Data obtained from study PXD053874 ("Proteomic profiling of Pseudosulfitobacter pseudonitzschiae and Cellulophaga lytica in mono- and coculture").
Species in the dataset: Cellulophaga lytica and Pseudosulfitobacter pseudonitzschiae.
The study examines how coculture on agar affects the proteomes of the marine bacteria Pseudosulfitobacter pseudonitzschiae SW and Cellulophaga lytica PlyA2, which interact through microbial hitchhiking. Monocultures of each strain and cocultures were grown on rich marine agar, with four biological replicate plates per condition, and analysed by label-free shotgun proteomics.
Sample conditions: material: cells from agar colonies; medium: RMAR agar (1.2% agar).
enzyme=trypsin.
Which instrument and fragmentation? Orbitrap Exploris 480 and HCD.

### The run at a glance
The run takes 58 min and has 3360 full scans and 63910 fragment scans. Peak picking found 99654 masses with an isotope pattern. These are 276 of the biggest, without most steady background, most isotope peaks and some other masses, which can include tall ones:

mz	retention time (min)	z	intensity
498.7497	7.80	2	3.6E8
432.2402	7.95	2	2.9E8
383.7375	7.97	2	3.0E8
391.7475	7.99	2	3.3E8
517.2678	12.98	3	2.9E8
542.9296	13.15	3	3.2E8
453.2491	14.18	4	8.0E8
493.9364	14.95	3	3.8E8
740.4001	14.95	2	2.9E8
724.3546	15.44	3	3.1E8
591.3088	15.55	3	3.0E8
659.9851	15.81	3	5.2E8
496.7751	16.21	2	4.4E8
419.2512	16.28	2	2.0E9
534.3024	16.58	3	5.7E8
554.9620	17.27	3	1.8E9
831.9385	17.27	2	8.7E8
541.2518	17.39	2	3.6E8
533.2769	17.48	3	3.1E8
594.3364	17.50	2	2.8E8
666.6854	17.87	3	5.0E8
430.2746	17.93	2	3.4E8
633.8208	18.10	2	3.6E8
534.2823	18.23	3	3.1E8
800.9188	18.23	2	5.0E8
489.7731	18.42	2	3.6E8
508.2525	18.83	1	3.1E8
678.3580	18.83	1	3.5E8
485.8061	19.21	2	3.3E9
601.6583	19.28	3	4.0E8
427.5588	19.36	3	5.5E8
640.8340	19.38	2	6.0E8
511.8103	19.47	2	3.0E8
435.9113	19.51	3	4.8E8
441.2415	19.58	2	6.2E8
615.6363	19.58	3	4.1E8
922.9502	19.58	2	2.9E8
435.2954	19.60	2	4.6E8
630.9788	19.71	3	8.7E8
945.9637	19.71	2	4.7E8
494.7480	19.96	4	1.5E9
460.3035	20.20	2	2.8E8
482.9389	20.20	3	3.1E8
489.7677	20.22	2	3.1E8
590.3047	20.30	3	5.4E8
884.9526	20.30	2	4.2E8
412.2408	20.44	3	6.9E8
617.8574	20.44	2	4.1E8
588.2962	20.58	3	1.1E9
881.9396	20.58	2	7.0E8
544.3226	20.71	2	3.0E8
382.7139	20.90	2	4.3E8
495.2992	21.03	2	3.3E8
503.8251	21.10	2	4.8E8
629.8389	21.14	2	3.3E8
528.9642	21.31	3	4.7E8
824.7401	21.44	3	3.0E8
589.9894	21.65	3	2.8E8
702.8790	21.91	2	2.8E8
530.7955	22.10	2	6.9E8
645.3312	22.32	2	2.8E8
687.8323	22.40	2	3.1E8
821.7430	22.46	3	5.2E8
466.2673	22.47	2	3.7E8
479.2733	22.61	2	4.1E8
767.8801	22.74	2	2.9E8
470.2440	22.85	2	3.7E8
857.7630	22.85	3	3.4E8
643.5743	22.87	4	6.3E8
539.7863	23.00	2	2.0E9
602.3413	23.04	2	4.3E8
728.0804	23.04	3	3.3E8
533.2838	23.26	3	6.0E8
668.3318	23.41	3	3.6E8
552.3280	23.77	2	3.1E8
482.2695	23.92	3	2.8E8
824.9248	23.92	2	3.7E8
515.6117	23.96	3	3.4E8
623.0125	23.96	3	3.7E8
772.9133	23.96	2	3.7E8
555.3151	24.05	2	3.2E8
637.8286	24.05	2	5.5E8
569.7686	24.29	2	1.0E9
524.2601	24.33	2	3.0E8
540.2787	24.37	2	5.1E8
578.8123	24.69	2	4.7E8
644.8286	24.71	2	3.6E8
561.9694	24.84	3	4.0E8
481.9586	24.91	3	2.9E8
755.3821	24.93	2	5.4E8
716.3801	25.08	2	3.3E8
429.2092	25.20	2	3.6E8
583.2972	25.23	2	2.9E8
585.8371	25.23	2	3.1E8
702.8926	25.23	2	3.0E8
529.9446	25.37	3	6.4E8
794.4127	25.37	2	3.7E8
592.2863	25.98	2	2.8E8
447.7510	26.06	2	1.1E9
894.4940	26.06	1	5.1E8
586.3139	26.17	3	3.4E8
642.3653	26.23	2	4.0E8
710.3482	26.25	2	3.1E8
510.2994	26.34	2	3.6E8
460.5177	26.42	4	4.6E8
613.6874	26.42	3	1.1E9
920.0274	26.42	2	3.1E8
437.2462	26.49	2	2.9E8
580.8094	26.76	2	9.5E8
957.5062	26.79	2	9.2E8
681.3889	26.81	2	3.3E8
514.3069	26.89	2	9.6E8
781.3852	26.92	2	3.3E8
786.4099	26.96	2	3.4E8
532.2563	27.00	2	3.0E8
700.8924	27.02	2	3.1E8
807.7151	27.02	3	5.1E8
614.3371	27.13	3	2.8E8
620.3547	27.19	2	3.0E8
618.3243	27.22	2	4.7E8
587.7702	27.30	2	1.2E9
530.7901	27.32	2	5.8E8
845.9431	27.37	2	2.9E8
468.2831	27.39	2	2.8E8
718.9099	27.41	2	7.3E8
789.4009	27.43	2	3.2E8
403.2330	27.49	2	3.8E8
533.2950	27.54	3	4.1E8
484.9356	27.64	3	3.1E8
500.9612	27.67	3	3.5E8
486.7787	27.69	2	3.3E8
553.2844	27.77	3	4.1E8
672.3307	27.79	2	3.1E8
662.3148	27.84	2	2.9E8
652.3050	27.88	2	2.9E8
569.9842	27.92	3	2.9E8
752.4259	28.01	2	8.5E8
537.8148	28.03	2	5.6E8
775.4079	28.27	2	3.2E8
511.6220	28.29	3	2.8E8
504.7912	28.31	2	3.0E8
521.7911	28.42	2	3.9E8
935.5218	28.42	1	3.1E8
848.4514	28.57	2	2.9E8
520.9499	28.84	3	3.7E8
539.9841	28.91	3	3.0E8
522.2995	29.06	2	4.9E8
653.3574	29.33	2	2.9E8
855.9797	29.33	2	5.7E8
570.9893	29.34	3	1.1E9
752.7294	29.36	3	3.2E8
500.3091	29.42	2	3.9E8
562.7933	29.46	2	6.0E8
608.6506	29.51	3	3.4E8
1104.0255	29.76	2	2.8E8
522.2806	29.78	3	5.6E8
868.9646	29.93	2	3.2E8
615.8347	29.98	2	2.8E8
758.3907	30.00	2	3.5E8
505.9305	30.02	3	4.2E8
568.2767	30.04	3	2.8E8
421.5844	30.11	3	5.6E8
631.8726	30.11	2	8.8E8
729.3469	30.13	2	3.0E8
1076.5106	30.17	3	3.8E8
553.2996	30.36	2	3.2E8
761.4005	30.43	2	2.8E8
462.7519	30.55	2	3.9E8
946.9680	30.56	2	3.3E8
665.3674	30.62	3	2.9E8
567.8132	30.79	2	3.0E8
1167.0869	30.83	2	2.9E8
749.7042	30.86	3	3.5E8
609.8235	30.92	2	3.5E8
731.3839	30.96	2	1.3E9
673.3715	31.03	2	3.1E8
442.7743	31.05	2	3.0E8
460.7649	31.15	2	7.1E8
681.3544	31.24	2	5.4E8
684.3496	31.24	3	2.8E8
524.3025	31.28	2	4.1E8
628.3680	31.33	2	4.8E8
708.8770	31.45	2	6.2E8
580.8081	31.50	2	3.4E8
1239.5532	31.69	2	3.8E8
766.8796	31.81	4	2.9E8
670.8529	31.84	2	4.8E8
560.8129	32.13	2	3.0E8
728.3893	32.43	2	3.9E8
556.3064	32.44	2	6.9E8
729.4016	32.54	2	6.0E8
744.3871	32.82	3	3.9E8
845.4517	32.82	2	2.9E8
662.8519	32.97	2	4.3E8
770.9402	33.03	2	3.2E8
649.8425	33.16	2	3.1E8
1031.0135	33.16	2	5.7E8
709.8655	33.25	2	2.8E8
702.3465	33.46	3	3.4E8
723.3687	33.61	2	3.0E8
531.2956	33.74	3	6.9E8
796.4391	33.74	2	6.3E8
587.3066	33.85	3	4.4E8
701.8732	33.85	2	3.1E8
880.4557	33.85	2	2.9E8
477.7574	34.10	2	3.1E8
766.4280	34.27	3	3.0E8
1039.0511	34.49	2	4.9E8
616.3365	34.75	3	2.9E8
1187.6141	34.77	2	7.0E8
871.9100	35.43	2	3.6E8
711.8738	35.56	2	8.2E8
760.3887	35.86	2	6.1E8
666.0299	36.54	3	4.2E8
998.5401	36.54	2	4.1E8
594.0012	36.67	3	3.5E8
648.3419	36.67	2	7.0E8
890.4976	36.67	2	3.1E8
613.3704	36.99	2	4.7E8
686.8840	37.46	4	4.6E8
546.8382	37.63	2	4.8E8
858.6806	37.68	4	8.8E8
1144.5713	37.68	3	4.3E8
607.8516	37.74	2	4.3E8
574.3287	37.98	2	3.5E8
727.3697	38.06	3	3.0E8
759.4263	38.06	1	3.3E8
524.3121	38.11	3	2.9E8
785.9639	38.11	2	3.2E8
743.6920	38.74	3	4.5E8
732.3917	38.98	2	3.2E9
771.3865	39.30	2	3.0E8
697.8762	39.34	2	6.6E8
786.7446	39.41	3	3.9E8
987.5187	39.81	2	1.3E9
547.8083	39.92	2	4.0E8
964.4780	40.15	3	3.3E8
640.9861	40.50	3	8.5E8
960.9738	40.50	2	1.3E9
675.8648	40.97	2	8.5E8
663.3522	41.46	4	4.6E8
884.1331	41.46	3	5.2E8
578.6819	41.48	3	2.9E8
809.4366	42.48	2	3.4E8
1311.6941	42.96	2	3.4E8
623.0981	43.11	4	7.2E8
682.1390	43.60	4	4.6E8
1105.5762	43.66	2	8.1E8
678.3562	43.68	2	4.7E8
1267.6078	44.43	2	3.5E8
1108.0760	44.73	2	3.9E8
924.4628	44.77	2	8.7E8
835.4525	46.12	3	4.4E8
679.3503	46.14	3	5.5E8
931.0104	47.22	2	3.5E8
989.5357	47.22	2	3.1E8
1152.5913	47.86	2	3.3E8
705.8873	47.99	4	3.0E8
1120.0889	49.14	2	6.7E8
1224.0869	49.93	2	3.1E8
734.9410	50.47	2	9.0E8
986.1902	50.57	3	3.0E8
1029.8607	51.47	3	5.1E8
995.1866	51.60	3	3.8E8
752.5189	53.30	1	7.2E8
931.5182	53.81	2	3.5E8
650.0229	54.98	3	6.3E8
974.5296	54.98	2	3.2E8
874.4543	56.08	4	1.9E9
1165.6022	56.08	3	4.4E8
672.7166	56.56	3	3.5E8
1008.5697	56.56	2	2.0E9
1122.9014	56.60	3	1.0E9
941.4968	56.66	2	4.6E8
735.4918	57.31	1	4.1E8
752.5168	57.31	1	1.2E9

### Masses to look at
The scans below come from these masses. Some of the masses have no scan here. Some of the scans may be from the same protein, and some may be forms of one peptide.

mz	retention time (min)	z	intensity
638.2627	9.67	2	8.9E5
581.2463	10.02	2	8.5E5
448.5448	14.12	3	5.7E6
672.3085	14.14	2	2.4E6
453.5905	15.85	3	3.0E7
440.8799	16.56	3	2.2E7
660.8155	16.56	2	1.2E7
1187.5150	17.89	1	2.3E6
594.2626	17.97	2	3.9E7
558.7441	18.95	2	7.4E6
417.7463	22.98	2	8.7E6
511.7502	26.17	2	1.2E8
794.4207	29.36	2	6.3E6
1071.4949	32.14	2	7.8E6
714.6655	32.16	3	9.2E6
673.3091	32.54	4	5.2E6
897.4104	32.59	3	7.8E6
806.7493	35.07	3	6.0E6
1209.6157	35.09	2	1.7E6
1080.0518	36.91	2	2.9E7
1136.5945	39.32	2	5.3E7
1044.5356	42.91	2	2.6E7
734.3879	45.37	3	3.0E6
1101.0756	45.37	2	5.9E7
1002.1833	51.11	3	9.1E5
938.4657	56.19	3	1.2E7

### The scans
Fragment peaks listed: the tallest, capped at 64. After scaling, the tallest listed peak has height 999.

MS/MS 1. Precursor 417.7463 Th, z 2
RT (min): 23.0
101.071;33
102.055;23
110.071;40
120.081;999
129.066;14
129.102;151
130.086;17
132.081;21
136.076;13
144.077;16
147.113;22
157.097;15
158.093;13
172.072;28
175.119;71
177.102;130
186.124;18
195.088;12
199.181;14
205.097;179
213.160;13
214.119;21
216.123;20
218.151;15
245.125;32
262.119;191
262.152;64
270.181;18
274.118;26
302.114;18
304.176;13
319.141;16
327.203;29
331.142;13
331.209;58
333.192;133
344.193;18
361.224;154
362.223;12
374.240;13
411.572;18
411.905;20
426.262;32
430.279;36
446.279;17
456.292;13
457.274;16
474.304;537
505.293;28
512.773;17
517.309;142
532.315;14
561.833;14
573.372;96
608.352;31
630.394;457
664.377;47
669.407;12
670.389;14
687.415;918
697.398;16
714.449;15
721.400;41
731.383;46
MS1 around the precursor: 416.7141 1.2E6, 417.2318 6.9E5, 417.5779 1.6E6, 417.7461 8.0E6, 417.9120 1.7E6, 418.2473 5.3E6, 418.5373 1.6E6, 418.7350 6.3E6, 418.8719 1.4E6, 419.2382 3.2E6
Suggested sequence: FGGVLVSR - 0.99
Peak labels: 120.08 Imm-F | 687.42 y(7) | 474.30 y(4) | 630.39 y(6) | 262.12 b(3) | 205.10 b(2) | 361.22 y(3) | 129.10 internal GV-CO | 177.10 a(2) | 573.37 y(5) | 175.12 y(1) | 262.15 y(2) | 245.13 y(2)-NH3 | 327.20 internal GGVL | 214.12 internal GGV | 270.18 internal GVL | 344.19 y(3)-NH3 | 457.27 y(4)-NH3 | 157.10 internal GV | 670.39 y(7)-NH3 | 213.16 internal VL | 456.29 y(4)-H2O | 158.09 y(1)-NH3 | 669.41 y(7)-H2O

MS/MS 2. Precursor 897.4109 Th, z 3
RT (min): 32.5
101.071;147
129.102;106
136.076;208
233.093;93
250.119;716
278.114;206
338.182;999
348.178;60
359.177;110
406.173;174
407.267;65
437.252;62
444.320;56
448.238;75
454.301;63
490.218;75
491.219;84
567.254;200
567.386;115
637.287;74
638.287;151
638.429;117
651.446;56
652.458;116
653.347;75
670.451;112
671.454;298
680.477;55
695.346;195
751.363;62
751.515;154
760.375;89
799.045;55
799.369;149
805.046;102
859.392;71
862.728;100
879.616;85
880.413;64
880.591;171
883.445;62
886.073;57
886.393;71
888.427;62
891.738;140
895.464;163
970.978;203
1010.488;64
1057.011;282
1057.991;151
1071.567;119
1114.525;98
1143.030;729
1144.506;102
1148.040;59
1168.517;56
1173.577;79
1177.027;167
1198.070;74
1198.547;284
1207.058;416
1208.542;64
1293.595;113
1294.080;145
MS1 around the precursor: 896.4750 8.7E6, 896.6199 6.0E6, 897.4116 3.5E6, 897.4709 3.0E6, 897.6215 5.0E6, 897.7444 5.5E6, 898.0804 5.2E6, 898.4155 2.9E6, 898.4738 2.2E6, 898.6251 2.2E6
Suggested sequence: NYQGDGDSTYRLFYDTVKGGDYR - 0.90
Peak labels: 338.18 y(2) | 1143.03 y(20)^2+ | 250.12 a(2) | 1207.06 y(21)^2+ | 1198.55 y(21)-NH3^2+ | 1057.01 y(18)^2+ | 136.08 Imm-Y | 278.11 b(2) | 970.98 y(16)^2+ | 567.25 y(5) | 695.35 y(6) | 406.17 b(3) | 1177.03 b(21)^2+ | 895.46 y(8) | 101.07 Imm-Q | 891.74 precursor-NH3^3+ | 805.05 y(21)^3+ | 1114.53 y(19)^2+ | 448.24 y(8)^2+ | 859.39 y(22)^3+ | 1010.49 y(9) | 348.18 y(6)^2+ | 1168.52 b(21)-NH3^2+

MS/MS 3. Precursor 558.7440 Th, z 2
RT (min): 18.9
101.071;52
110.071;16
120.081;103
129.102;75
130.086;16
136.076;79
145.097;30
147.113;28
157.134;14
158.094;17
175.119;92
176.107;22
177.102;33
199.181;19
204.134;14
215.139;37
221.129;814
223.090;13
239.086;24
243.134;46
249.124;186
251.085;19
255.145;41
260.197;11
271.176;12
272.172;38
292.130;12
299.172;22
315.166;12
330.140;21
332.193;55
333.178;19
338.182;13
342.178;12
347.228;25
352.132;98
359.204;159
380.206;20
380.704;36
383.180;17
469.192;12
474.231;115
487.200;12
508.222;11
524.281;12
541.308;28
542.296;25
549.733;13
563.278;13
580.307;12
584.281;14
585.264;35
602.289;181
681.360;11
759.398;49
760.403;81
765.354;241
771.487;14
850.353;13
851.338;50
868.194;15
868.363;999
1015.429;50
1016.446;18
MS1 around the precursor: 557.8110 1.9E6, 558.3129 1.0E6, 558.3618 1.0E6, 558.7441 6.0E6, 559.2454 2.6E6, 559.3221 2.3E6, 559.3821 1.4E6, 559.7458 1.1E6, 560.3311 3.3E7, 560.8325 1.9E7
Suggested sequence: TFCYQDSPR - 0.90
Peak labels: 868.36 y(7) | 221.13 a(2) | 765.35 y(6) | 249.12 b(2) | 602.29 y(5) | 359.20 y(3) | 474.23 y(4) | 120.08 Imm-F | 352.13 b(3) | 175.12 y(1) | 136.08 Imm-Y | 101.07 Imm-Q | 851.34 y(7)-NH3 | 1015.43 y(8) | 255.15 y(2)-NH3 | 272.17 y(2) | 585.26 y(5)-NH3 | 251.09 internal FC | 383.18 y(6)^2+ | 158.09 y(1)-NH3 | 584.28 y(5)-H2O | 850.35 y(7)-H2O | 549.73 precursor-H2O^2+ | 223.09 internal FC-CO | 292.13 internal YQ | 342.18 y(3)-NH3 | 508.22 y(8)^2+

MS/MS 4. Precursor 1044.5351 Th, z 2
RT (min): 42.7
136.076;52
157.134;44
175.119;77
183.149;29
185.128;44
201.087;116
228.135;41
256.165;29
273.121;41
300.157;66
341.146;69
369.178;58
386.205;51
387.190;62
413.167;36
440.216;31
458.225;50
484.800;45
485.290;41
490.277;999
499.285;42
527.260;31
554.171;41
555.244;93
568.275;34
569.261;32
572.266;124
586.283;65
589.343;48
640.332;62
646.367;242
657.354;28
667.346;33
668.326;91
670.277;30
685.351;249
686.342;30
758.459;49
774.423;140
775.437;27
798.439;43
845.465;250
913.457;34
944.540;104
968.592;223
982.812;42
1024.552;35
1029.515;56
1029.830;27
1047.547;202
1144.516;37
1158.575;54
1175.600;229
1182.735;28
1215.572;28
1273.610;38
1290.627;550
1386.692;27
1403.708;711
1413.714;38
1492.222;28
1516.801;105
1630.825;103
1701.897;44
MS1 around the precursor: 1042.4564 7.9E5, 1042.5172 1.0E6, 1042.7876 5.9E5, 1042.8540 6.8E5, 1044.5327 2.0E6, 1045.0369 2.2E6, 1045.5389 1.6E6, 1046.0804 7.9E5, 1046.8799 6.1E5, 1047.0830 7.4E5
Suggested sequence: EVSANIIDQC[+71.0371]VAQGVPFAR - 0.90
Peak labels: 490.28 y(4) | 845.47 y(8) | 646.37 y(6) | 774.42 y(7) | 944.54 y(9) | 175.12 y(1) | 387.19 b(4) | 369.18 b(4)-H2O | 386.21 internal SANI | 589.34 y(5) | 1701.90 y(15) | 273.12 internal SAN | 1144.52 b(10)

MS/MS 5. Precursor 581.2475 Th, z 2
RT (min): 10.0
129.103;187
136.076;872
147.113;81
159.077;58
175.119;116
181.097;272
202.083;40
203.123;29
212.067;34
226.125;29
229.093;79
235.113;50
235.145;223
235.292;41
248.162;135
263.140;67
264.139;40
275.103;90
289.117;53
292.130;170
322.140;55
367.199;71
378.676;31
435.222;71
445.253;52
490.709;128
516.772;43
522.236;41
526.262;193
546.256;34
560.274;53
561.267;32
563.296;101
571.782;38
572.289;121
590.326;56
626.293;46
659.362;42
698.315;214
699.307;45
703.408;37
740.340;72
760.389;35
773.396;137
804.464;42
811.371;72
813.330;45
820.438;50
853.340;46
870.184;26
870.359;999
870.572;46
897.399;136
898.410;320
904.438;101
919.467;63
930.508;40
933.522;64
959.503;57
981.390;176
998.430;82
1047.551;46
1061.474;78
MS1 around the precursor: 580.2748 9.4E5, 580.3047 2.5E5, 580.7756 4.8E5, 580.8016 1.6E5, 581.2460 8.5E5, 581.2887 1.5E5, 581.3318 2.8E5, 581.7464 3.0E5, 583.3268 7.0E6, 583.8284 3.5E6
Suggested sequence: YQGDGDSTYR - 0.99
Peak labels: 870.36 y(8) | 136.08 Imm-Y | 698.32 y(6) | 526.26 y(4) | 981.39 y(9)-NH3 | 292.13 b(2) | 490.71 y(9)-H2O^2+ | 175.12 y(1) | 275.10 b(2)-NH3 | 853.34 y(8)-NH3 | 813.33 y(7)

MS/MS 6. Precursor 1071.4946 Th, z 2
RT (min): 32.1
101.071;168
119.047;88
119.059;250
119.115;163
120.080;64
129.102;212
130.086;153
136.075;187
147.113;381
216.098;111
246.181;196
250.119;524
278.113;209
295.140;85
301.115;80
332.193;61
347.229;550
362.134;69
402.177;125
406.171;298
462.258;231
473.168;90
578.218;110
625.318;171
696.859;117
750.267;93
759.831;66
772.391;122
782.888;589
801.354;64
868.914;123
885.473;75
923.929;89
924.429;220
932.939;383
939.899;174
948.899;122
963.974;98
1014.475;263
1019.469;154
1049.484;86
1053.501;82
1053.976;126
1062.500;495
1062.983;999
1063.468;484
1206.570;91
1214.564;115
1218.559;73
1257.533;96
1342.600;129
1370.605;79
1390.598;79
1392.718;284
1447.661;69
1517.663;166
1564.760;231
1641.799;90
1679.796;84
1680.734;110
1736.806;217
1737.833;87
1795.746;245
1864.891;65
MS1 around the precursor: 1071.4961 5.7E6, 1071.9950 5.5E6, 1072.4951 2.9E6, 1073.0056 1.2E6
Against scan 2, this peptide measures about 548.24 Da lighter. Shared peaks include scan 2's b(2) and b(3). Moved by the same mass, divided by the ion's charge: scan 2's y(6) to 147.11 (y(1) here), y(8) to 347.23 (y(3) here), y(9) to 462.26 (y(4) here), y(16)^2+ to 696.86 (y(11)^2+ here), y(18)^2+ to 782.89 (y(13)^2+ here).
Suggested sequence: NYQGDGDSTYRLFYDTVK - 0.99
Peak labels: 1062.98 precursor-NH3^2+ | 782.89 y(13)^2+ | 347.23 y(3) | 250.12 a(2) | 1062.50 precursor-H2O^2+ | 932.94 y(16)^2+ | 147.11 y(1) | 406.17 b(3) | 1392.72 y(11) | 1014.48 y(17)^2+ | 1795.75 b(15) | 1564.76 y(13) | 462.26 y(4) | 924.43 y(16)-NH3^2+ | 1736.81 y(15) | 129.10 y(1)-H2O | 278.11 b(2) | 246.18 y(2) | 136.08 Imm-Y | 939.90 b(16)-H2O^2+ | 625.32 y(5) | 101.07 Imm-Q | 1517.66 b(13) | 130.09 y(1)-NH3 | 1342.60 a(12) | 868.91 y(15)^2+ | 772.39 y(6) | 948.90 b(16)^2+ | 696.86 y(11)^2+ | 578.22 b(5) | 1680.73 b(14) | 1257.53 b(11) | 750.27 b(7) | 923.93 y(16)-H2O^2+ | 1679.80 y(14) | 301.12 internal QGD | 1370.61 b(12) | 885.47 y(7) | 1864.89 y(16) | 120.08 Imm-F

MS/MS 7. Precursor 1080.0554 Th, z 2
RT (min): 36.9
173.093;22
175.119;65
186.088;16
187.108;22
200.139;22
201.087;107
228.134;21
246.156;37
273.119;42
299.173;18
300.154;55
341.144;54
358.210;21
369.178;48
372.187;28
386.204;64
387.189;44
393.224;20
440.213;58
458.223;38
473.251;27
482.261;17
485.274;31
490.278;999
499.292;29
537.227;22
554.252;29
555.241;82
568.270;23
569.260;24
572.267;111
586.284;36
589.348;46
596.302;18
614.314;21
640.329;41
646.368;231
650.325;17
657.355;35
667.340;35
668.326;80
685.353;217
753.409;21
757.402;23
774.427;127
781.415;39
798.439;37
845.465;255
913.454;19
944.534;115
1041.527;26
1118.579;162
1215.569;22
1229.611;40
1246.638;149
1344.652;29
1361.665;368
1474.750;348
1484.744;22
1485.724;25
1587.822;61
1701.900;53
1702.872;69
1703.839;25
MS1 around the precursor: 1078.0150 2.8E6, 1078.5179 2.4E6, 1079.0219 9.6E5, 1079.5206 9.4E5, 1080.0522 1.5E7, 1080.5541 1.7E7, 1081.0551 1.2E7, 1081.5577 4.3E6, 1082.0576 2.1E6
Compared with scan 4, the neutral mass is about 71.04 Da heavier. The peaks in common include scan 4's y(1), y(4), y(5), y(6), y(7), y(8) and y(9). Shifted by that mass: scan 4's b(4) to 458.22 (b(5) here), b(10) to 1215.57 (b(11) here).
Suggested sequence: AEVSANIIDQC[+71.0371]VAQGVPFAR - 0.90
Peak labels: 490.28 y(4) | 1361.67 y(12) | 1474.75 y(13) | 845.47 y(8) | 646.37 y(6) | 685.35 b(7) | 1118.58 y(10) | 1246.64 y(11) | 774.43 y(7) | 944.53 y(9) | 572.27 b(6) | 201.09 b(2) | 555.24 b(6)-NH3 | 668.33 b(7)-NH3 | 175.12 y(1) | 386.20 internal SANI | 1587.82 y(14) | 440.21 b(5)-H2O | 300.15 b(3) | 369.18 b(4)-H2O | 589.35 y(5) | 387.19 b(4) | 273.12 internal SAN | 1229.61 y(11)-NH3 | 781.42 b(8)-NH3 | 458.22 b(5) | 246.16 y(2) | 798.44 b(8) | 657.36 a(7) | 667.34 b(7)-H2O | 554.25 b(6)-H2O | 372.19 internal VSAN | 473.25 y(4)-NH3 | 1041.53 b(10) | 757.40 y(7)-NH3 | 173.09 a(2) | 200.14 internal NI-CO | 1215.57 b(11) | 187.11 internal VS | 228.13 internal NI | 393.22 y(3) | 299.17 internal ANI | 186.09 internal AN

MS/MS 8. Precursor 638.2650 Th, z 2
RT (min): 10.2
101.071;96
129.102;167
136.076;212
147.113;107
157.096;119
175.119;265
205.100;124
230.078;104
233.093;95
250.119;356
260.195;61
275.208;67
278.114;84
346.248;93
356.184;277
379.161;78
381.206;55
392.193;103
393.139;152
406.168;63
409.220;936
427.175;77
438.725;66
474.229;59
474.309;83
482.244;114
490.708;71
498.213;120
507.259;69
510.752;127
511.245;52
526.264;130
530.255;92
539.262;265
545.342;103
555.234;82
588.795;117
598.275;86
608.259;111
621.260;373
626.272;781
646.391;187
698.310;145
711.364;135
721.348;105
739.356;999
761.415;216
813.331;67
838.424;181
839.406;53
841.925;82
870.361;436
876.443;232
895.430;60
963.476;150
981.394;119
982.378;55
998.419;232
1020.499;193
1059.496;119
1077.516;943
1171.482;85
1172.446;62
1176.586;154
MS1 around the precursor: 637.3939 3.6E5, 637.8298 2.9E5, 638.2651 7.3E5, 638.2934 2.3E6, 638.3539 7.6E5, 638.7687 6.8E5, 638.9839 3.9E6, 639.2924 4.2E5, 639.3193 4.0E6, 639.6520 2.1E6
Against scan 5, the neutral mass is about 114.04 Da heavier. Recurring here: that scan's y(1), y(4), y(6), y(7) and y(8). Moved by the same mass: scan 5's b(2) to 406.17 (b(3) here).
Suggested sequence: NYQGDGDSTYR - 0.99
Peak labels: 870.36 y(8) | 250.12 a(2) | 175.12 y(1) | 998.42 y(9) | 136.08 Imm-Y | 698.31 y(6) | 526.26 y(4) | 981.39 y(9)-NH3 | 101.07 Imm-Q | 278.11 b(2) | 490.71 y(9)-H2O^2+ | 813.33 y(7) | 406.17 b(3)
Apparently also in the isolation window: TMGHAGAIVGGSDDTAQAKK (3+), giving 147.11 y(1) | 233.09 b(2) | 275.21 y(2) | 346.25 y(3) | 427.18 b(4) | 498.21 b(5) | 545.34 y(5) | 555.23 b(6) | 626.27 b(7) | 646.39 y(6) | 739.36 b(8) | 761.42 y(7) | 838.42 b(9) | 876.44 y(8) | 963.48 y(9) | 1020.50 y(10) | 1077.52 y(11) | 1176.59 y(12)

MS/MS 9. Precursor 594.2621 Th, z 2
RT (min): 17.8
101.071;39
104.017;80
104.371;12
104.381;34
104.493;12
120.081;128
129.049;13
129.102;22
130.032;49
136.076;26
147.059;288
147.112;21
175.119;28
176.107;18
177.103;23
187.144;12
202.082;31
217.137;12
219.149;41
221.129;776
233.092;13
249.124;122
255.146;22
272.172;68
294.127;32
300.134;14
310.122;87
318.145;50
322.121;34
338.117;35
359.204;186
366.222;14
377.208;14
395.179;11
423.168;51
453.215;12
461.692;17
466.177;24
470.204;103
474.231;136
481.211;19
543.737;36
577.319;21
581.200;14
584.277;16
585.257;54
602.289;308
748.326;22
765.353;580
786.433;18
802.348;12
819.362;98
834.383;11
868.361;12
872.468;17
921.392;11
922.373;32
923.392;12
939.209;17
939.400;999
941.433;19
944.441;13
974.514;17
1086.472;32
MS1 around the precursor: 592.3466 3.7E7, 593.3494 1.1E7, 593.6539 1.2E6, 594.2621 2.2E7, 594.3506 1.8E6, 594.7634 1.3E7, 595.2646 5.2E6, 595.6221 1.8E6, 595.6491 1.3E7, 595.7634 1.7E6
Relative to scan 3, the neutral mass is about 71.04 Da heavier. Shared peaks include that scan's b(2), y(1), y(2), y(3), y(4), y(5) and y(6). Shifted by that mass, divided by the ion's charge: that scan's b(3) to 423.17, y(7) to 939.40, y(8) to 1086.47, y(8)^2+ to 543.74.
Suggested sequence: TFC[+71.0371]YQDSPR - 0.90
Peak labels: 939.40 y(7) | 221.13 a(2) | 765.35 y(6) | 602.29 y(5) | 359.20 y(3) | 474.23 y(4) | 120.08 Imm-F | 249.12 b(2) | 470.20 y(7)^2+ | 310.12 internal C[+71.0371]Y-CO | 272.17 y(2) | 585.26 precursor-H2O^2+ | 423.17 b(3) | 101.07 Imm-Q | 543.74 y(8)^2+ | 338.12 internal C[+71.0371]Y | 322.12 internal FC[+71.0371] | 922.37 y(7)-NH3 | 1086.47 y(8) | 294.13 internal FC[+71.0371]-CO | 175.12 y(1) | 136.08 Imm-Y | 466.18 internal C[+71.0371]YQ | 255.15 y(2)-NH3 | 748.33 y(6)-NH3 | 461.69 y(7)-NH3^2+ | 584.28 y(5)-H2O | 581.20 internal C[+71.0371]YQD | 921.39 y(7)-H2O | 395.18 a(3)

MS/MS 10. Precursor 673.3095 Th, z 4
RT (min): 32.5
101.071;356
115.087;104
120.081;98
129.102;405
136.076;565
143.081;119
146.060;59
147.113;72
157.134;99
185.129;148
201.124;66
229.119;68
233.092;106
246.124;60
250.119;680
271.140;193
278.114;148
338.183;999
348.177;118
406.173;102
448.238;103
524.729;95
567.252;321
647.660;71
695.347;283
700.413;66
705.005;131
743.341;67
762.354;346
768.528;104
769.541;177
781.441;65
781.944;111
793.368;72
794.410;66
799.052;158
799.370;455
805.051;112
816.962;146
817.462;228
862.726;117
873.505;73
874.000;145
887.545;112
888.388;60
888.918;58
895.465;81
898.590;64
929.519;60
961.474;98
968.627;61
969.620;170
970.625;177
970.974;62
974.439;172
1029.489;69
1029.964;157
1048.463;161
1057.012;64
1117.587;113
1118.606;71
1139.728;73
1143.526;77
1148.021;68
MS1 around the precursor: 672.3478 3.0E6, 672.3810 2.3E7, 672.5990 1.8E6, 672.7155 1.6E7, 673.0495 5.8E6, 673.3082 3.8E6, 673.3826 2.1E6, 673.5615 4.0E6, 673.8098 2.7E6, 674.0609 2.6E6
Same neutral mass as scan 2, at another charge and at about the same time. Shared peaks include scan 2's y(2), y(5), y(6), y(6)^2+, y(8), y(8)^2+, y(16)^2+ and y(18)^2+.
Suggested sequence: NYQGDGDSTYRLFYDTVKGGDYR - 0.90
Peak labels: 338.18 y(2) | 250.12 a(2) | 136.08 Imm-Y | 101.07 Imm-Q | 762.35 y(20)^3+ | 567.25 y(5) | 695.35 y(6) | 278.11 b(2) | 705.01 y(18)^3+ | 348.18 y(6)^2+ | 448.24 y(8)^2+ | 406.17 b(3) | 120.08 Imm-F | 895.47 y(8) | 647.66 y(16)^3+ | 743.34 y(19)^3+ | 201.12 internal TV | 794.41 y(7) | 1057.01 y(18)^2+ | 970.97 y(16)^2+

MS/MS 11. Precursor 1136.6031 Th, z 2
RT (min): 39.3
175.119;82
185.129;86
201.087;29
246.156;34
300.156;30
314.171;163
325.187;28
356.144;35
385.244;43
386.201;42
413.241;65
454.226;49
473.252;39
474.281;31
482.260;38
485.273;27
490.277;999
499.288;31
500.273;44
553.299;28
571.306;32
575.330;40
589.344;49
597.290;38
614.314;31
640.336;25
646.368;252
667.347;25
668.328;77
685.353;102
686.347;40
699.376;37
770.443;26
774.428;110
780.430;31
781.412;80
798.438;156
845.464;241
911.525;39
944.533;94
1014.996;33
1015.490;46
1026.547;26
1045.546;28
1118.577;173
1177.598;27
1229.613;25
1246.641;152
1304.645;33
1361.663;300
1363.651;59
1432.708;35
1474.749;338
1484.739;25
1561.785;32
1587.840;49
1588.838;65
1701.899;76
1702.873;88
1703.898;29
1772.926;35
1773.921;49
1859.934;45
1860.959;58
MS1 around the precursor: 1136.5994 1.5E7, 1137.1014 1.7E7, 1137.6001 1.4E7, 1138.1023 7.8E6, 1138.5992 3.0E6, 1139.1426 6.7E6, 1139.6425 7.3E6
Relative to scan 7, the neutral mass is about 113.10 Da heavier. The peaks in common include scan 7's y(7), y(8), y(9), y(10), y(11), y(12), y(13) and y(14). Shifted by that mass: scan 7's b(3) to 413.24 (b(4) here), b(4) to 500.27 (b(5) here), b(5) to 571.31 (b(6) here), b(6) to 685.35 (b(7) here), b(7) to 798.44 (b(8) here).
Suggested sequence: LAEVSANIIDQC[+71.0371]VAQGVPFAR - 0.90
Peak labels: 490.28 y(4) | 1474.75 y(13) | 1361.66 y(12) | 646.37 y(6) | 845.46 y(8) | 1118.58 y(10) | 314.17 b(3) | 798.44 b(8) | 1246.64 y(11) | 774.43 y(7) | 685.35 b(7) | 944.53 y(9) | 185.13 b(2) | 175.12 y(1) | 781.41 b(8)-NH3 | 668.33 b(7)-NH3 | 413.24 b(4) | 1588.84 y(14) isotope | 1773.92 y(16) isotope | 1587.84 y(14) | 589.34 y(5) | 1859.93 y(17) | 500.27 b(5) | 385.24 a(4) | 386.20 internal SANI | 473.25 y(4)-NH3 | 911.53 b(9) | 482.26 b(5)-H2O | 1772.93 y(16) | 246.16 y(2) | 571.31 b(6) | 780.43 b(8)-H2O | 300.16 internal AEV | 201.09 internal AE | 553.30 b(6)-H2O | 1026.55 b(10) | 770.44 a(8) | 667.35 b(7)-H2O | 1229.61 y(11)-NH3
Apparently also in the isolation window: ATAPEEIQQQMQDNITWIR (2+), giving 474.28 y(3) | 575.33 y(4) | 1045.55 y(8) | 1304.65 y(10) | 1432.71 y(11)

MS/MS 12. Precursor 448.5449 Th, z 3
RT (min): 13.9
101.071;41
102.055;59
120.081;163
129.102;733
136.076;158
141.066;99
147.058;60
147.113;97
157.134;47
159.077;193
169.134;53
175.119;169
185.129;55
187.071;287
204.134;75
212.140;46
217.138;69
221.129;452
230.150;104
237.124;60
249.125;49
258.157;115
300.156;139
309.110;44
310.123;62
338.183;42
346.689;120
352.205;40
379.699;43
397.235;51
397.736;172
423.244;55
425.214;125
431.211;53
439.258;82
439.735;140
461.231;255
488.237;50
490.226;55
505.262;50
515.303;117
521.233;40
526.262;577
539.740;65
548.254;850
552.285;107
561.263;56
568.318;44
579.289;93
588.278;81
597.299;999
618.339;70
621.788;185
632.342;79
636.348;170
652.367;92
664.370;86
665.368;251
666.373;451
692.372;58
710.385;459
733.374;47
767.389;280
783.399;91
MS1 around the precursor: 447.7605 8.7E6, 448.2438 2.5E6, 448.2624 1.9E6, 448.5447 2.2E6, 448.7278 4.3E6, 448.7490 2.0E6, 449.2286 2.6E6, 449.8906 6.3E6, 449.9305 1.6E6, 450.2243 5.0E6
Relative to scan 9, this peptide measures about 156.10 Da heavier. Shared peaks include scan 9's b(2) and y(1). Shifted by that mass, divided by the ion's charge: that scan's y(3) to 515.30 (y(4) here), y(7)^2+ to 548.25 (y(8)^2+ here), y(8)^2+ to 621.79 (y(9)^2+ here).
Suggested sequence: TFC[+71.0371]YQDSPRR - 0.90
Peak labels: 548.25 y(8)^2+ | 221.13 a(2) | 461.23 y(7)^2+ | 621.79 y(9)^2+ | 175.12 y(1) | 120.08 Imm-F | 136.08 Imm-Y | 515.30 y(4) | 258.16 y(4)^2+ | 539.74 y(8)-NH3^2+ | 249.13 b(2) | 379.70 y(6)^2+ | 101.07 Imm-Q

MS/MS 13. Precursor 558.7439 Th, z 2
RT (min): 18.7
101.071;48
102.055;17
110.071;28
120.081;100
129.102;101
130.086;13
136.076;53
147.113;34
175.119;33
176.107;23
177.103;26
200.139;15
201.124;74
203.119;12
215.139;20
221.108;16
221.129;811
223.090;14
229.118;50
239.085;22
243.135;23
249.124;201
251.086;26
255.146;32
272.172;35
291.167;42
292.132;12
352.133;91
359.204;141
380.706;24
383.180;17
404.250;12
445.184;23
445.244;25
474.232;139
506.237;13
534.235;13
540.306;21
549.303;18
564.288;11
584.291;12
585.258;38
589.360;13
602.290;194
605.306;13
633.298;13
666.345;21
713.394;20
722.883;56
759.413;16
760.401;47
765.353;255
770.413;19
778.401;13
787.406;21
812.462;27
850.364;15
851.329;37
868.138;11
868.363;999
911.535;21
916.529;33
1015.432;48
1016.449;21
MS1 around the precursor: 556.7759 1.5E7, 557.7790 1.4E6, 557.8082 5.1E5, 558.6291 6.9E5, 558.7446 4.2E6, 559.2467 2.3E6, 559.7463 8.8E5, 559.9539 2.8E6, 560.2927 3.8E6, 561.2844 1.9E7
Same precursor as scan 3 and at about the same time. Shared peaks include scan 3's y(2), y(3), y(4), y(5), y(6), y(6)^2+, y(7) and y(8).
Suggested sequence: TFCYQDSPR - 0.90
Peak labels: 868.36 y(7) | 221.13 a(2) | 765.35 y(6) | 249.12 b(2) | 602.29 y(5) | 359.20 y(3) | 474.23 y(4) | 120.08 Imm-F | 352.13 b(3) | 136.08 Imm-Y | 1015.43 y(8) | 101.07 Imm-Q | 585.26 y(5)-NH3 | 851.33 y(7)-NH3 | 272.17 y(2) | 175.12 y(1) | 255.15 y(2)-NH3 | 251.09 internal FC | 383.18 y(6)^2+ | 223.09 internal FC-CO

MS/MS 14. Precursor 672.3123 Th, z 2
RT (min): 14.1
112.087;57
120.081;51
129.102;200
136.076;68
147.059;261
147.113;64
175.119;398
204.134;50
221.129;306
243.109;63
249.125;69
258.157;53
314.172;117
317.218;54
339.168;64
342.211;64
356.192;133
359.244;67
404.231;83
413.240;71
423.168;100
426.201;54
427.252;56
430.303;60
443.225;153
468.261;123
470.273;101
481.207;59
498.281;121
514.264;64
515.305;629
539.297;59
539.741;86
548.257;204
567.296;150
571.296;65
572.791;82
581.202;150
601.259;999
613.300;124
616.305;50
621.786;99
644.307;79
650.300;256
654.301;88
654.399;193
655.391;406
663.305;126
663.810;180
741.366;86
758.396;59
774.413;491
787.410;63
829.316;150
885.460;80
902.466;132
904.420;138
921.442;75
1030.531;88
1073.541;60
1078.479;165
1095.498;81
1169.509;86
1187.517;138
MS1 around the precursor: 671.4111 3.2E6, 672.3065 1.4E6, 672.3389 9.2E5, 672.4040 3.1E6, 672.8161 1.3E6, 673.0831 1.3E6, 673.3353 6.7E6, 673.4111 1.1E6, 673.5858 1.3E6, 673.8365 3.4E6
The same neutral mass as scan 12, in a different charge state and at about the same time. The peaks in common include scan 12's b(2), y(1), y(4), y(8)^2+ and y(9)^2+.
Suggested sequence: TFC[+71.0371]YQDSPRR - 0.90
Peak labels: 515.31 y(4) | 175.12 y(1) | 221.13 a(2) | 548.26 y(8)^2+ | 663.81 precursor-NH3^2+ | 1078.48 y(8)-NH3 | 829.32 b(6) | 581.20 internal C[+71.0371]YQD | 904.42 y(7)-NH3 | 663.31 precursor-H2O^2+ | 613.30 y(5)-NH3 | 498.28 y(4)-NH3 | 423.17 b(3) | 621.79 y(9)^2+ | 539.74 y(8)-NH3^2+ | 741.37 y(6)-NH3 | 1169.51 b(9) | 1095.50 y(8) | 921.44 y(7) | 249.13 b(2) | 136.08 Imm-Y | 758.40 y(6) | 112.09 Imm-R-NH3 | 120.08 Imm-F

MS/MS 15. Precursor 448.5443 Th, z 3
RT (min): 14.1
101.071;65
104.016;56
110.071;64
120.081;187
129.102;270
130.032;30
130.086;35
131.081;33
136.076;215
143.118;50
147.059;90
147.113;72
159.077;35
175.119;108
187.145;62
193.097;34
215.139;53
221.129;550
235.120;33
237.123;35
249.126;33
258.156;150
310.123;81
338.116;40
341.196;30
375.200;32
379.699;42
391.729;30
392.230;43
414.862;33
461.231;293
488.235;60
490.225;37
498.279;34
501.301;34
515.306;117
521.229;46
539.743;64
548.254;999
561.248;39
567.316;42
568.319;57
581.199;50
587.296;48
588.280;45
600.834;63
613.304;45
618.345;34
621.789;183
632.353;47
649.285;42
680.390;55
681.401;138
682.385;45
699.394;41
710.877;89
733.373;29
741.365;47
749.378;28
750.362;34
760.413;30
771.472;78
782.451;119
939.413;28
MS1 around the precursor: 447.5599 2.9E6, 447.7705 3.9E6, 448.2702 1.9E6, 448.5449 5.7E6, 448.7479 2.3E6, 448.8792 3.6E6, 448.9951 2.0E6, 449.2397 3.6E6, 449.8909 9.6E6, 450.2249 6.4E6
Same neutral mass as scan 14, in a different charge state and at about the same time. Recurring here: scan 14's b(2), y(1), y(4), y(8)^2+ and y(9)^2+.
Suggested sequence: TFC[+71.0371]YQDSPRR - 0.90
Peak labels: 548.25 y(8)^2+ | 221.13 a(2) | 461.23 y(7)^2+ | 136.08 Imm-Y | 120.08 Imm-F | 621.79 y(9)^2+ | 258.16 y(4)^2+ | 515.31 y(4) | 175.12 y(1) | 310.12 internal C[+71.0371]Y-CO | 101.07 Imm-Q | 539.74 y(8)-NH3^2+ | 581.20 internal C[+71.0371]YQD | 741.37 y(6)-NH3 | 613.30 y(5)-NH3 | 379.70 y(6)^2+ | 338.12 internal C[+71.0371]Y | 498.28 y(4)-NH3 | 249.13 b(2) | 414.86 y(9)^3+ | 341.20 internal SPR

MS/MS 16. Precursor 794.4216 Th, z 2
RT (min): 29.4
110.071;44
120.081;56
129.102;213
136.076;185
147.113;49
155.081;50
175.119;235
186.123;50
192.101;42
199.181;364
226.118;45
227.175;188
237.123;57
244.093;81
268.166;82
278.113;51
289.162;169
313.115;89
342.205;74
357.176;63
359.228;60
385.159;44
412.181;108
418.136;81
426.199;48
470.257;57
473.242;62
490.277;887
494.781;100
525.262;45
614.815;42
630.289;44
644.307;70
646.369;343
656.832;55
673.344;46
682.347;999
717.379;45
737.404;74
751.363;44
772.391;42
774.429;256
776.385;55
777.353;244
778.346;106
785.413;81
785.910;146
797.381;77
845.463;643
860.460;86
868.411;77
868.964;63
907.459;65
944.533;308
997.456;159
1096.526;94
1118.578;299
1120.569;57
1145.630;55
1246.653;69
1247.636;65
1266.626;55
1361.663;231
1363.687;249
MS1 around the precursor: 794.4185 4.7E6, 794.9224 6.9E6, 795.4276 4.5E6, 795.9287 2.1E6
Relative to scan 4, the neutral mass is about 500.23 Da lighter. Recurring here: scan 4's y(1), y(4), y(6), y(7), y(8) and y(9).
Suggested sequence: IIDQC[+71.0371]VAQGVPFAR - 0.90
Peak labels: 490.28 y(4) | 845.46 y(8) | 199.18 a(2) | 646.37 y(6) | 944.53 y(9) | 1118.58 y(10) | 774.43 y(7) | 175.12 y(1) | 1361.66 y(12) | 227.18 b(2) | 785.91 precursor-NH3^2+ | 244.09 internal DQ | 418.14 internal DQC[+71.0371] | 785.41 precursor-H2O^2+ | 797.38 b(7)-NH3 | 342.21 b(3) | 644.31 b(5) | 357.18 internal IDQ | 470.26 b(4) | 120.08 Imm-F

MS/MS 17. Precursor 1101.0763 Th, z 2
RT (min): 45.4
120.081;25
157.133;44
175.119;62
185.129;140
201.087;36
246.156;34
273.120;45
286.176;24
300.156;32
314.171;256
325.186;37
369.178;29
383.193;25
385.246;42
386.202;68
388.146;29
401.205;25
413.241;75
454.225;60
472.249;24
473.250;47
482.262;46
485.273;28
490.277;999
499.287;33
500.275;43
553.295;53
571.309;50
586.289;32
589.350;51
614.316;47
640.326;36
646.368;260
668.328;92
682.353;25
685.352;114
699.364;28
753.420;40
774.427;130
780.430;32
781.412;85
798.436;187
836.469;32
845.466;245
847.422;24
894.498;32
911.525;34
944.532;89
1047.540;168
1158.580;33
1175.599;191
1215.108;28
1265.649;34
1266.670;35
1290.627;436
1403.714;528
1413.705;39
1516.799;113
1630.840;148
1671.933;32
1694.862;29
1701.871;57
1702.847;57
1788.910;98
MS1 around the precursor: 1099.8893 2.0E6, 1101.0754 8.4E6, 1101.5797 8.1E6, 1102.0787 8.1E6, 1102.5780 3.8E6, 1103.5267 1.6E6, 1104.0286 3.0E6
Against scan 11, the neutral mass is about 71.05 Da lighter. Shared peaks include that scan's y(1), y(2), y(4), y(5), y(6), y(7), y(8) and y(9). Moved by the same mass: that scan's y(10) to 1047.54, y(11) to 1175.60, y(12) to 1290.63, y(13) to 1403.71, y(14) to 1516.80.
Suggested sequence: LAEVSANIIDQCVAQGVPFAR - 0.90
Peak labels: 490.28 y(4) | 1403.71 y(13) | 1290.63 y(12) | 646.37 y(6) | 314.17 b(3) | 845.47 y(8) | 1175.60 y(11) | 798.44 b(8) | 1047.54 y(10) | 1630.84 y(15) | 185.13 b(2) | 774.43 y(7) | 685.35 b(7) | 1516.80 y(14) | 1788.91 y(17) | 668.33 b(7)-NH3 | 944.53 y(9) | 781.41 b(8)-NH3 | 413.24 b(4) | 386.20 internal SANI | 175.12 y(1) | 1701.87 y(16) | 553.30 b(6)-H2O | 589.35 y(5) | 571.31 b(6) | 473.25 y(4)-NH3 | 482.26 b(5)-H2O | 273.12 internal SAN | 157.13 a(2) | 500.28 b(5) | 385.25 a(4) | 201.09 internal AE | 911.53 b(9) | 246.16 y(2) | 1158.58 y(11)-NH3 | 780.43 b(8)-H2O | 894.50 b(9)-NH3 | 300.16 internal AEV | 120.08 Imm-F | 286.18 a(3)

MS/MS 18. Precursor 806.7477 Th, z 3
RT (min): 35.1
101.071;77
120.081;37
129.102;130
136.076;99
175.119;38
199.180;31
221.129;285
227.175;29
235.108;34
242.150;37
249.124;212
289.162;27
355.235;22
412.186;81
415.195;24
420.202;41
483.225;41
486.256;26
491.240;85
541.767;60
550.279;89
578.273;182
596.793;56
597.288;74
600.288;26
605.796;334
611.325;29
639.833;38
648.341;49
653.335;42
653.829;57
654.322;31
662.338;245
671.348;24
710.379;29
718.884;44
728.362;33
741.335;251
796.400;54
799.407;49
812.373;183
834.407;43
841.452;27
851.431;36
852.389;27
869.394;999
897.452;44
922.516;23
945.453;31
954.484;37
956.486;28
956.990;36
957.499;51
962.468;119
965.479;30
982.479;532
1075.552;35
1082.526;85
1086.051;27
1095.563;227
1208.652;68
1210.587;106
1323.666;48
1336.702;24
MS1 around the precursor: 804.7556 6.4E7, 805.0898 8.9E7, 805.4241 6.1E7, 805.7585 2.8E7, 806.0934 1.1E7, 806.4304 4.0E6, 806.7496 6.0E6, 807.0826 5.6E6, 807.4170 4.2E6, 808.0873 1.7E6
Suggested sequence: TFYAKGQTGQQLLLGAYSAMNR - 0.99
Peak labels: 869.39 y(8) | 982.48 y(9) | 605.80 b(11)^2+ | 221.13 a(2) | 741.34 y(6) | 662.34 b(12)^2+ | 1095.56 y(10) | 249.12 b(2) | 812.37 y(7) | 578.27 y(5) | 1210.59 b(11) | 136.08 Imm-Y | 1082.53 b(10) | 491.24 y(4) | 412.19 b(3) | 101.07 Imm-Q | 597.29 b(11)-NH3^2+ | 1208.65 y(11) | 541.77 b(10)^2+ | 653.83 b(12)-NH3^2+ | 596.79 b(11)-H2O^2+ | 796.40 b(7) | 1323.67 b(12) | 897.45 b(8) | 718.88 b(13)^2+ | 653.34 b(12)-H2O^2+ | 483.23 b(4) | 420.20 y(3) | 175.12 y(1) | 120.08 Imm-F | 242.15 internal QL | 235.11 internal YA | 199.18 internal LL-CO | 227.18 internal LL | 611.33 b(5) | 289.16 y(2) | 415.20 internal QTGQ | 1336.70 y(12) | 355.24 internal QLL

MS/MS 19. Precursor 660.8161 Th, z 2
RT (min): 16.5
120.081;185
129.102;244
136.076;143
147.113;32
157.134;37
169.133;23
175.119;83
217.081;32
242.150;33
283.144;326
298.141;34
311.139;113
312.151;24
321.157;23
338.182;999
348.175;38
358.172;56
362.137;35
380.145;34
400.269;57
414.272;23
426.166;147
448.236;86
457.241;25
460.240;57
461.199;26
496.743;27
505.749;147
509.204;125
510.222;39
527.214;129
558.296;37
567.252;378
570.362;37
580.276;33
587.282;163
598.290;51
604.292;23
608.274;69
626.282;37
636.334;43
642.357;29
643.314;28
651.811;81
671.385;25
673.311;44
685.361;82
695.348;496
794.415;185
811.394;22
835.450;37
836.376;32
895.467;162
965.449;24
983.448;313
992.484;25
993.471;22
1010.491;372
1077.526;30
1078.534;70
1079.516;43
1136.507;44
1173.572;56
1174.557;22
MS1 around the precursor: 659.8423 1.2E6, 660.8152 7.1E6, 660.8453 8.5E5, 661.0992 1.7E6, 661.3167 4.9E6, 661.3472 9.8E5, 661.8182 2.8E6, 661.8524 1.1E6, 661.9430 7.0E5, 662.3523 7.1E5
Against scan 10, this peptide measures about 1369.59 Da lighter. Shared peaks include scan 10's y(2), y(5), y(6), y(6)^2+, y(7), y(8) and y(8)^2+.
Suggested sequence: FYDTVKGGDYR - 0.99
Peak labels: 338.18 y(2) | 695.35 y(6) | 567.25 y(5) | 1010.49 y(9) | 283.14 a(2) | 983.45 b(9) | 120.08 Imm-F | 794.42 y(7) | 587.28 y(10)^2+ | 895.47 y(8) | 505.75 y(9)^2+ | 426.17 b(3) | 136.08 Imm-Y | 527.21 b(4) | 509.20 b(4)-H2O | 311.14 b(2) | 448.24 y(8)^2+ | 175.12 y(1) | 651.81 precursor-H2O^2+ | 608.27 b(5)-H2O | 358.17 internal KGGD | 598.29 a(5) | 348.18 y(6)^2+ | 626.28 b(5) | 362.14 internal YDT-H2O | 380.15 internal YDT | 217.08 internal DT | 496.74 y(9)-H2O^2+ | 992.48 y(9)-H2O | 321.16 y(2)-NH3 | 993.47 y(9)-NH3 | 811.39 b(7)

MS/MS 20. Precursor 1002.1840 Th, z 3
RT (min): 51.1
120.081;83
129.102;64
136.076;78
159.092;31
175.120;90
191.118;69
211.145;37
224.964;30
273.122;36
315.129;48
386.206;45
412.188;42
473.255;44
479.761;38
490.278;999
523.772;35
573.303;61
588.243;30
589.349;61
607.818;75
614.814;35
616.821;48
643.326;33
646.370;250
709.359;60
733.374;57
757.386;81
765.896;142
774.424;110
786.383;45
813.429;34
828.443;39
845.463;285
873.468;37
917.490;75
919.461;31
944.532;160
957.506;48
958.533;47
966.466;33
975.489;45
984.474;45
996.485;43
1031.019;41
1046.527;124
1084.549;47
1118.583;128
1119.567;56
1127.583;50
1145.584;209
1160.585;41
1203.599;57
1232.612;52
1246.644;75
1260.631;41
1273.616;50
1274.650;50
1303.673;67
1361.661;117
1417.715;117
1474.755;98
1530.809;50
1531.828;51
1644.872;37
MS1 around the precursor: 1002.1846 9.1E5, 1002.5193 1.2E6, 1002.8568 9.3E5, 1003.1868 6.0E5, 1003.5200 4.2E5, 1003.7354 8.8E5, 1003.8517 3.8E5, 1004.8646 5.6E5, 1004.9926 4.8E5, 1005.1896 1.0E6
Relative to scan 11, the neutral mass is about 732.34 Da heavier. Recurring here: that scan's y(6), y(7), y(8), y(9), y(10), y(11), y(12) and y(13). Shifted by that mass: scan 11's b(3) to 1046.53 (b(9) here), b(4) to 1145.58 (b(10) here), b(5) to 1232.61 (b(11) here), b(6) to 1303.67 (b(12) here), b(7) to 1417.72 (b(13) here).
Suggested sequence: EANVYRLAEVSANIIDQC[+71.0371]VAQGVPFAR - 0.90
Peak labels: 490.28 y(4) | 845.46 y(8) | 646.37 y(6) | 1145.58 b(10) | 944.53 y(9) | 765.90 b(14)^2+ | 1118.58 y(10) | 1046.53 b(9) | 1417.72 b(13) | 1361.66 y(12) | 774.42 y(7) | 1474.76 y(13) | 175.12 y(1) | 120.08 Imm-F | 136.08 Imm-Y | 607.82 b(11)-H2O^2+ | 1246.64 y(11) | 917.49 b(8) | 1303.67 b(12) | 589.35 y(5) | 573.30 b(10)^2+ | 709.36 b(13)^2+ | 733.37 b(6) | 1232.61 b(11) | 1127.58 b(10)-H2O | 1530.81 b(14) | 616.82 b(11)^2+ | 315.13 b(3) | 386.21 internal SANI | 473.26 y(4)-NH3 | 1031.02 b(18)^2+ | 828.44 b(7)-H2O | 273.12 internal SAN | 523.77 b(9)^2+ | 813.43 b(15)-H2O^2+ | 643.33 b(12)-H2O^2+

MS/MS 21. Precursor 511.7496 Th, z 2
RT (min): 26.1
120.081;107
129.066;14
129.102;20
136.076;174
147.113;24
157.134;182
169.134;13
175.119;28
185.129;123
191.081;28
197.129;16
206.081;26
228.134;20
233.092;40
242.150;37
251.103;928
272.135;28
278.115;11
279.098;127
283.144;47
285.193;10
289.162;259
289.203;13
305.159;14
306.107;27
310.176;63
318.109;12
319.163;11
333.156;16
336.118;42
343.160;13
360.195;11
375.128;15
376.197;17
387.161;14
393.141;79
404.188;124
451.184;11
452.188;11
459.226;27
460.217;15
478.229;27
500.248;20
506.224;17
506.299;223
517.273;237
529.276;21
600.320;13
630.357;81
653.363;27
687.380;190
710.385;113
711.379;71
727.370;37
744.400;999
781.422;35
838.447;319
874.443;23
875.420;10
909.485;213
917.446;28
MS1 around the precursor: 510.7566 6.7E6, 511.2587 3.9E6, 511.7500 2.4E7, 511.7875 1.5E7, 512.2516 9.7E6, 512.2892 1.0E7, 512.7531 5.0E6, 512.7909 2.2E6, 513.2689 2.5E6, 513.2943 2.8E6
Suggested sequence: DYGGLLDNR - 0.99
Peak labels: 744.40 y(7) | 251.10 a(2) | 289.16 y(2) | 517.27 y(4) | 687.38 y(6) | 136.08 Imm-Y | 279.10 b(2) | 404.19 y(3) | 630.36 y(5) | 393.14 b(4) | 336.12 b(3) | 727.37 y(7)-NH3 | 272.14 y(2)-NH3 | 175.12 y(1) | 478.23 a(5) | 228.13 internal GGL | 500.25 y(4)-NH3 | 506.22 b(5) | 375.13 b(4)-H2O | 387.16 y(3)-NH3 | 343.16 internal LDN | 318.11 b(3)-H2O | 278.12 internal YGG
Apparently also in the isolation window: IAGAGFPVYK (2+), giving 147.11 y(1) | 185.13 b(2) | 242.15 b(3) | 310.18 y(2) | 506.30 y(4) | 653.36 y(5) | 710.39 y(6) | 781.42 y(7) | 838.45 y(8) | 909.49 y(9)

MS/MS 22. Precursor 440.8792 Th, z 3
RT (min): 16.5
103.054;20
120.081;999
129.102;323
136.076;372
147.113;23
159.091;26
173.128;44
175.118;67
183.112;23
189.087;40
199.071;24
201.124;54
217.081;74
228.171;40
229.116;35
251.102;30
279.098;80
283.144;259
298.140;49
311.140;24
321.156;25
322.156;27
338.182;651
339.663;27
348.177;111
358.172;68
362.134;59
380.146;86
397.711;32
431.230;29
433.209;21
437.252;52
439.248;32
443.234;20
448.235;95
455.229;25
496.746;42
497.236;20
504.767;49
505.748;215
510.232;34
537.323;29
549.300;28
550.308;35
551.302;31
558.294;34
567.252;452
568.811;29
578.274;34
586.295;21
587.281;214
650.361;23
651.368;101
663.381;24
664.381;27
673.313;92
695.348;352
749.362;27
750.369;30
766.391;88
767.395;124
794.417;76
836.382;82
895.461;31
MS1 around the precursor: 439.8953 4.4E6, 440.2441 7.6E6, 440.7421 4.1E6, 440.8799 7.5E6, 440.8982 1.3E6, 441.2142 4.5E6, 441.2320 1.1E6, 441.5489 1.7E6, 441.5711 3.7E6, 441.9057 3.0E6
Same neutral mass as scan 19, in a different charge state and at about the same time. The peaks in common include that scan's y(5), y(6), y(6)^2+, y(7), y(8), y(8)^2+, y(9)^2+ and y(10)^2+.
Suggested sequence: FYDTVKGGDYR - 0.99
Peak labels: 120.08 Imm-F | 338.18 y(2) | 567.25 y(5) | 136.08 Imm-Y | 695.35 y(6) | 283.14 a(2) | 505.75 y(9)^2+ | 587.28 y(10)^2+ | 348.18 y(6)^2+ | 448.24 y(8)^2+ | 380.15 internal YDT | 279.10 internal YD | 794.42 y(7) | 217.08 internal DT | 358.17 internal KGGD | 175.12 y(1) | 362.13 internal YDT-H2O | 201.12 internal TV | 173.13 internal TV-CO | 496.75 y(9)-H2O^2+ | 189.09 internal DT-CO | 228.17 internal VK | 578.27 y(10)-H2O^2+ | 510.23 y(4) | 397.71 y(7)^2+ | 895.46 y(8) | 251.10 internal YD-CO | 339.66 y(6)-NH3^2+ | 321.16 y(2)-NH3 | 311.14 b(2) | 199.07 internal DT-H2O | 183.11 internal TV-H2O | 497.24 y(9)-NH3^2+

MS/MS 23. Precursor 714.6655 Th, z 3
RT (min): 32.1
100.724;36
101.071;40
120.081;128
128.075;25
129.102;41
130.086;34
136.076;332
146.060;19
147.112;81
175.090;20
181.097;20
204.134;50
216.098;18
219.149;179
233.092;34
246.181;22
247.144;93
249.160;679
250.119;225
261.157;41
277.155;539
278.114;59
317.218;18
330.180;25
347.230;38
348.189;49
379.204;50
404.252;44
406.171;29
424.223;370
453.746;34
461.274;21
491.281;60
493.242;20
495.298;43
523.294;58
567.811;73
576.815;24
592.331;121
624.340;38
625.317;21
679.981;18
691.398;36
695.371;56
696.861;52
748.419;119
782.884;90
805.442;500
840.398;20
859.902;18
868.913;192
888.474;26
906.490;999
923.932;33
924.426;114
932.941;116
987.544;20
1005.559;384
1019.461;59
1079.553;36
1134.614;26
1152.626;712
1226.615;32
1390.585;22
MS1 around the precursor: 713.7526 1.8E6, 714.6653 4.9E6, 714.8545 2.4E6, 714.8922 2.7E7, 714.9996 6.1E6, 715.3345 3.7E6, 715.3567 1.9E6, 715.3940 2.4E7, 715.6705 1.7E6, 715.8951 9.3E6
The same neutral mass as scan 6, in a different charge state and at about the same time. The peaks in common include scan 6's y(1), y(2), y(3), y(5), y(11)^2+, y(13)^2+, y(15)^2+ and y(16)^2+.
Suggested sequence: NYQGDGDSTYRLFYDTVK - 0.99
Peak labels: 136.08 Imm-Y | 250.12 a(2) | 868.91 y(15)^2+ | 120.08 Imm-F | 932.94 y(16)^2+ | 924.43 y(16)-NH3^2+ | 782.88 y(13)^2+ | 147.11 y(1) | 278.11 b(2) | 696.86 y(11)^2+ | 129.10 y(1)-H2O | 101.07 Imm-Q | 347.23 y(3) | 130.09 y(1)-NH3 | 923.93 y(16)-H2O^2+ | 406.17 b(3) | 246.18 y(2) | 625.32 y(5) | 840.40 y(14)^2+ | 859.90 y(15)-H2O^2+
Apparently also in the isolation window: YIFVTGGVTSSLGK (2+), giving 204.13 y(2) | 277.16 b(2) | 317.22 y(3) | 404.25 y(4) | 424.22 b(3) | 491.28 y(5) | 523.29 b(4) | 592.33 y(6) | 624.34 b(5) | 691.40 y(7) | 748.42 y(8) | 805.44 y(9) | 906.49 y(10) | 1005.56 y(11) | 1152.63 y(12)

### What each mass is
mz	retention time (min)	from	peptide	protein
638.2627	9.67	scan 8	NYQGDGDSTYR	succinate dehydrogenase (F0RHX0)
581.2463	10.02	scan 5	YQGDGDSTYR	succinate dehydrogenase (F0RHX0)
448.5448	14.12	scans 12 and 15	TFC[+71.0371]YQDSPRR	succinate dehydrogenase (F0RHX0)
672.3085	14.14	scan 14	TFC[+71.0371]YQDSPRR	succinate dehydrogenase (F0RHX0)
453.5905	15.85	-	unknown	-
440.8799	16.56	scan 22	FYDTVKGGDYR	succinate dehydrogenase (F0RHX0)
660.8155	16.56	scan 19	FYDTVKGGDYR	succinate dehydrogenase (F0RHX0)
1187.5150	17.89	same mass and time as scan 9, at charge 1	TFC[+71.0371]YQDSPR	succinate dehydrogenase (F0RHX0)
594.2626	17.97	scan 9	TFC[+71.0371]YQDSPR	succinate dehydrogenase (F0RHX0)
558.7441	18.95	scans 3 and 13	TFCYQDSPR	succinate dehydrogenase (F0RHX0)
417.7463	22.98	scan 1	FGGVLVSR	succinate dehydrogenase (F0RHX0)
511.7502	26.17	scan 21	DYGGLLDNR	succinate dehydrogenase (F0RHX0)
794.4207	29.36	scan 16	IIDQC[+71.0371]VAQGVPFAR	succinate dehydrogenase (F0RHX0)
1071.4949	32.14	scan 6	NYQGDGDSTYRLFYDTVK	succinate dehydrogenase (F0RHX0)
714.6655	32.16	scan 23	NYQGDGDSTYRLFYDTVK	succinate dehydrogenase (F0RHX0)
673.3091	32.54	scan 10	NYQGDGDSTYRLFYDTVKGGDYR	succinate dehydrogenase (F0RHX0)
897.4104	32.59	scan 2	NYQGDGDSTYRLFYDTVKGGDYR	succinate dehydrogenase (F0RHX0)
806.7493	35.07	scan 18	TFYAKGQTGQQLLLGAYSAMNR	succinate dehydrogenase (F0RHX0)
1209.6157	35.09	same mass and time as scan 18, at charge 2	TFYAKGQTGQQLLLGAYSAMNR	succinate dehydrogenase (F0RHX0)
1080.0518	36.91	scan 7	AEVSANIIDQC[+71.0371]VAQGVPFAR	succinate dehydrogenase (F0RHX0)
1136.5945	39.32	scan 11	LAEVSANIIDQC[+71.0371]VAQGVPFAR	succinate dehydrogenase (F0RHX0)
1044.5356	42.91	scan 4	EVSANIIDQC[+71.0371]VAQGVPFAR	succinate dehydrogenase (F0RHX0)
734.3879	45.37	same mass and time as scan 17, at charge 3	LAEVSANIIDQCVAQGVPFAR	succinate dehydrogenase (F0RHX0)
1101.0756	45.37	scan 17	LAEVSANIIDQCVAQGVPFAR	succinate dehydrogenase (F0RHX0)
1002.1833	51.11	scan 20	EANVYRLAEVSANIIDQC[+71.0371]VAQGVPFAR	succinate dehydrogenase (F0RHX0)
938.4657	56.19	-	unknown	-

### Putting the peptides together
- Scans 1, 2, 3, 4, 5, 6, 7, 8, 9, 10, 11, 12, 13, 14, 15, 16, 17, 18, 19, 20, 21, 22 and 23: 15 peptides of succinate dehydrogenase (Celly_1407, F0RHX0). These scans cover residues 62-71, 86-108, 111-146 and 148-177 of its 671 residues.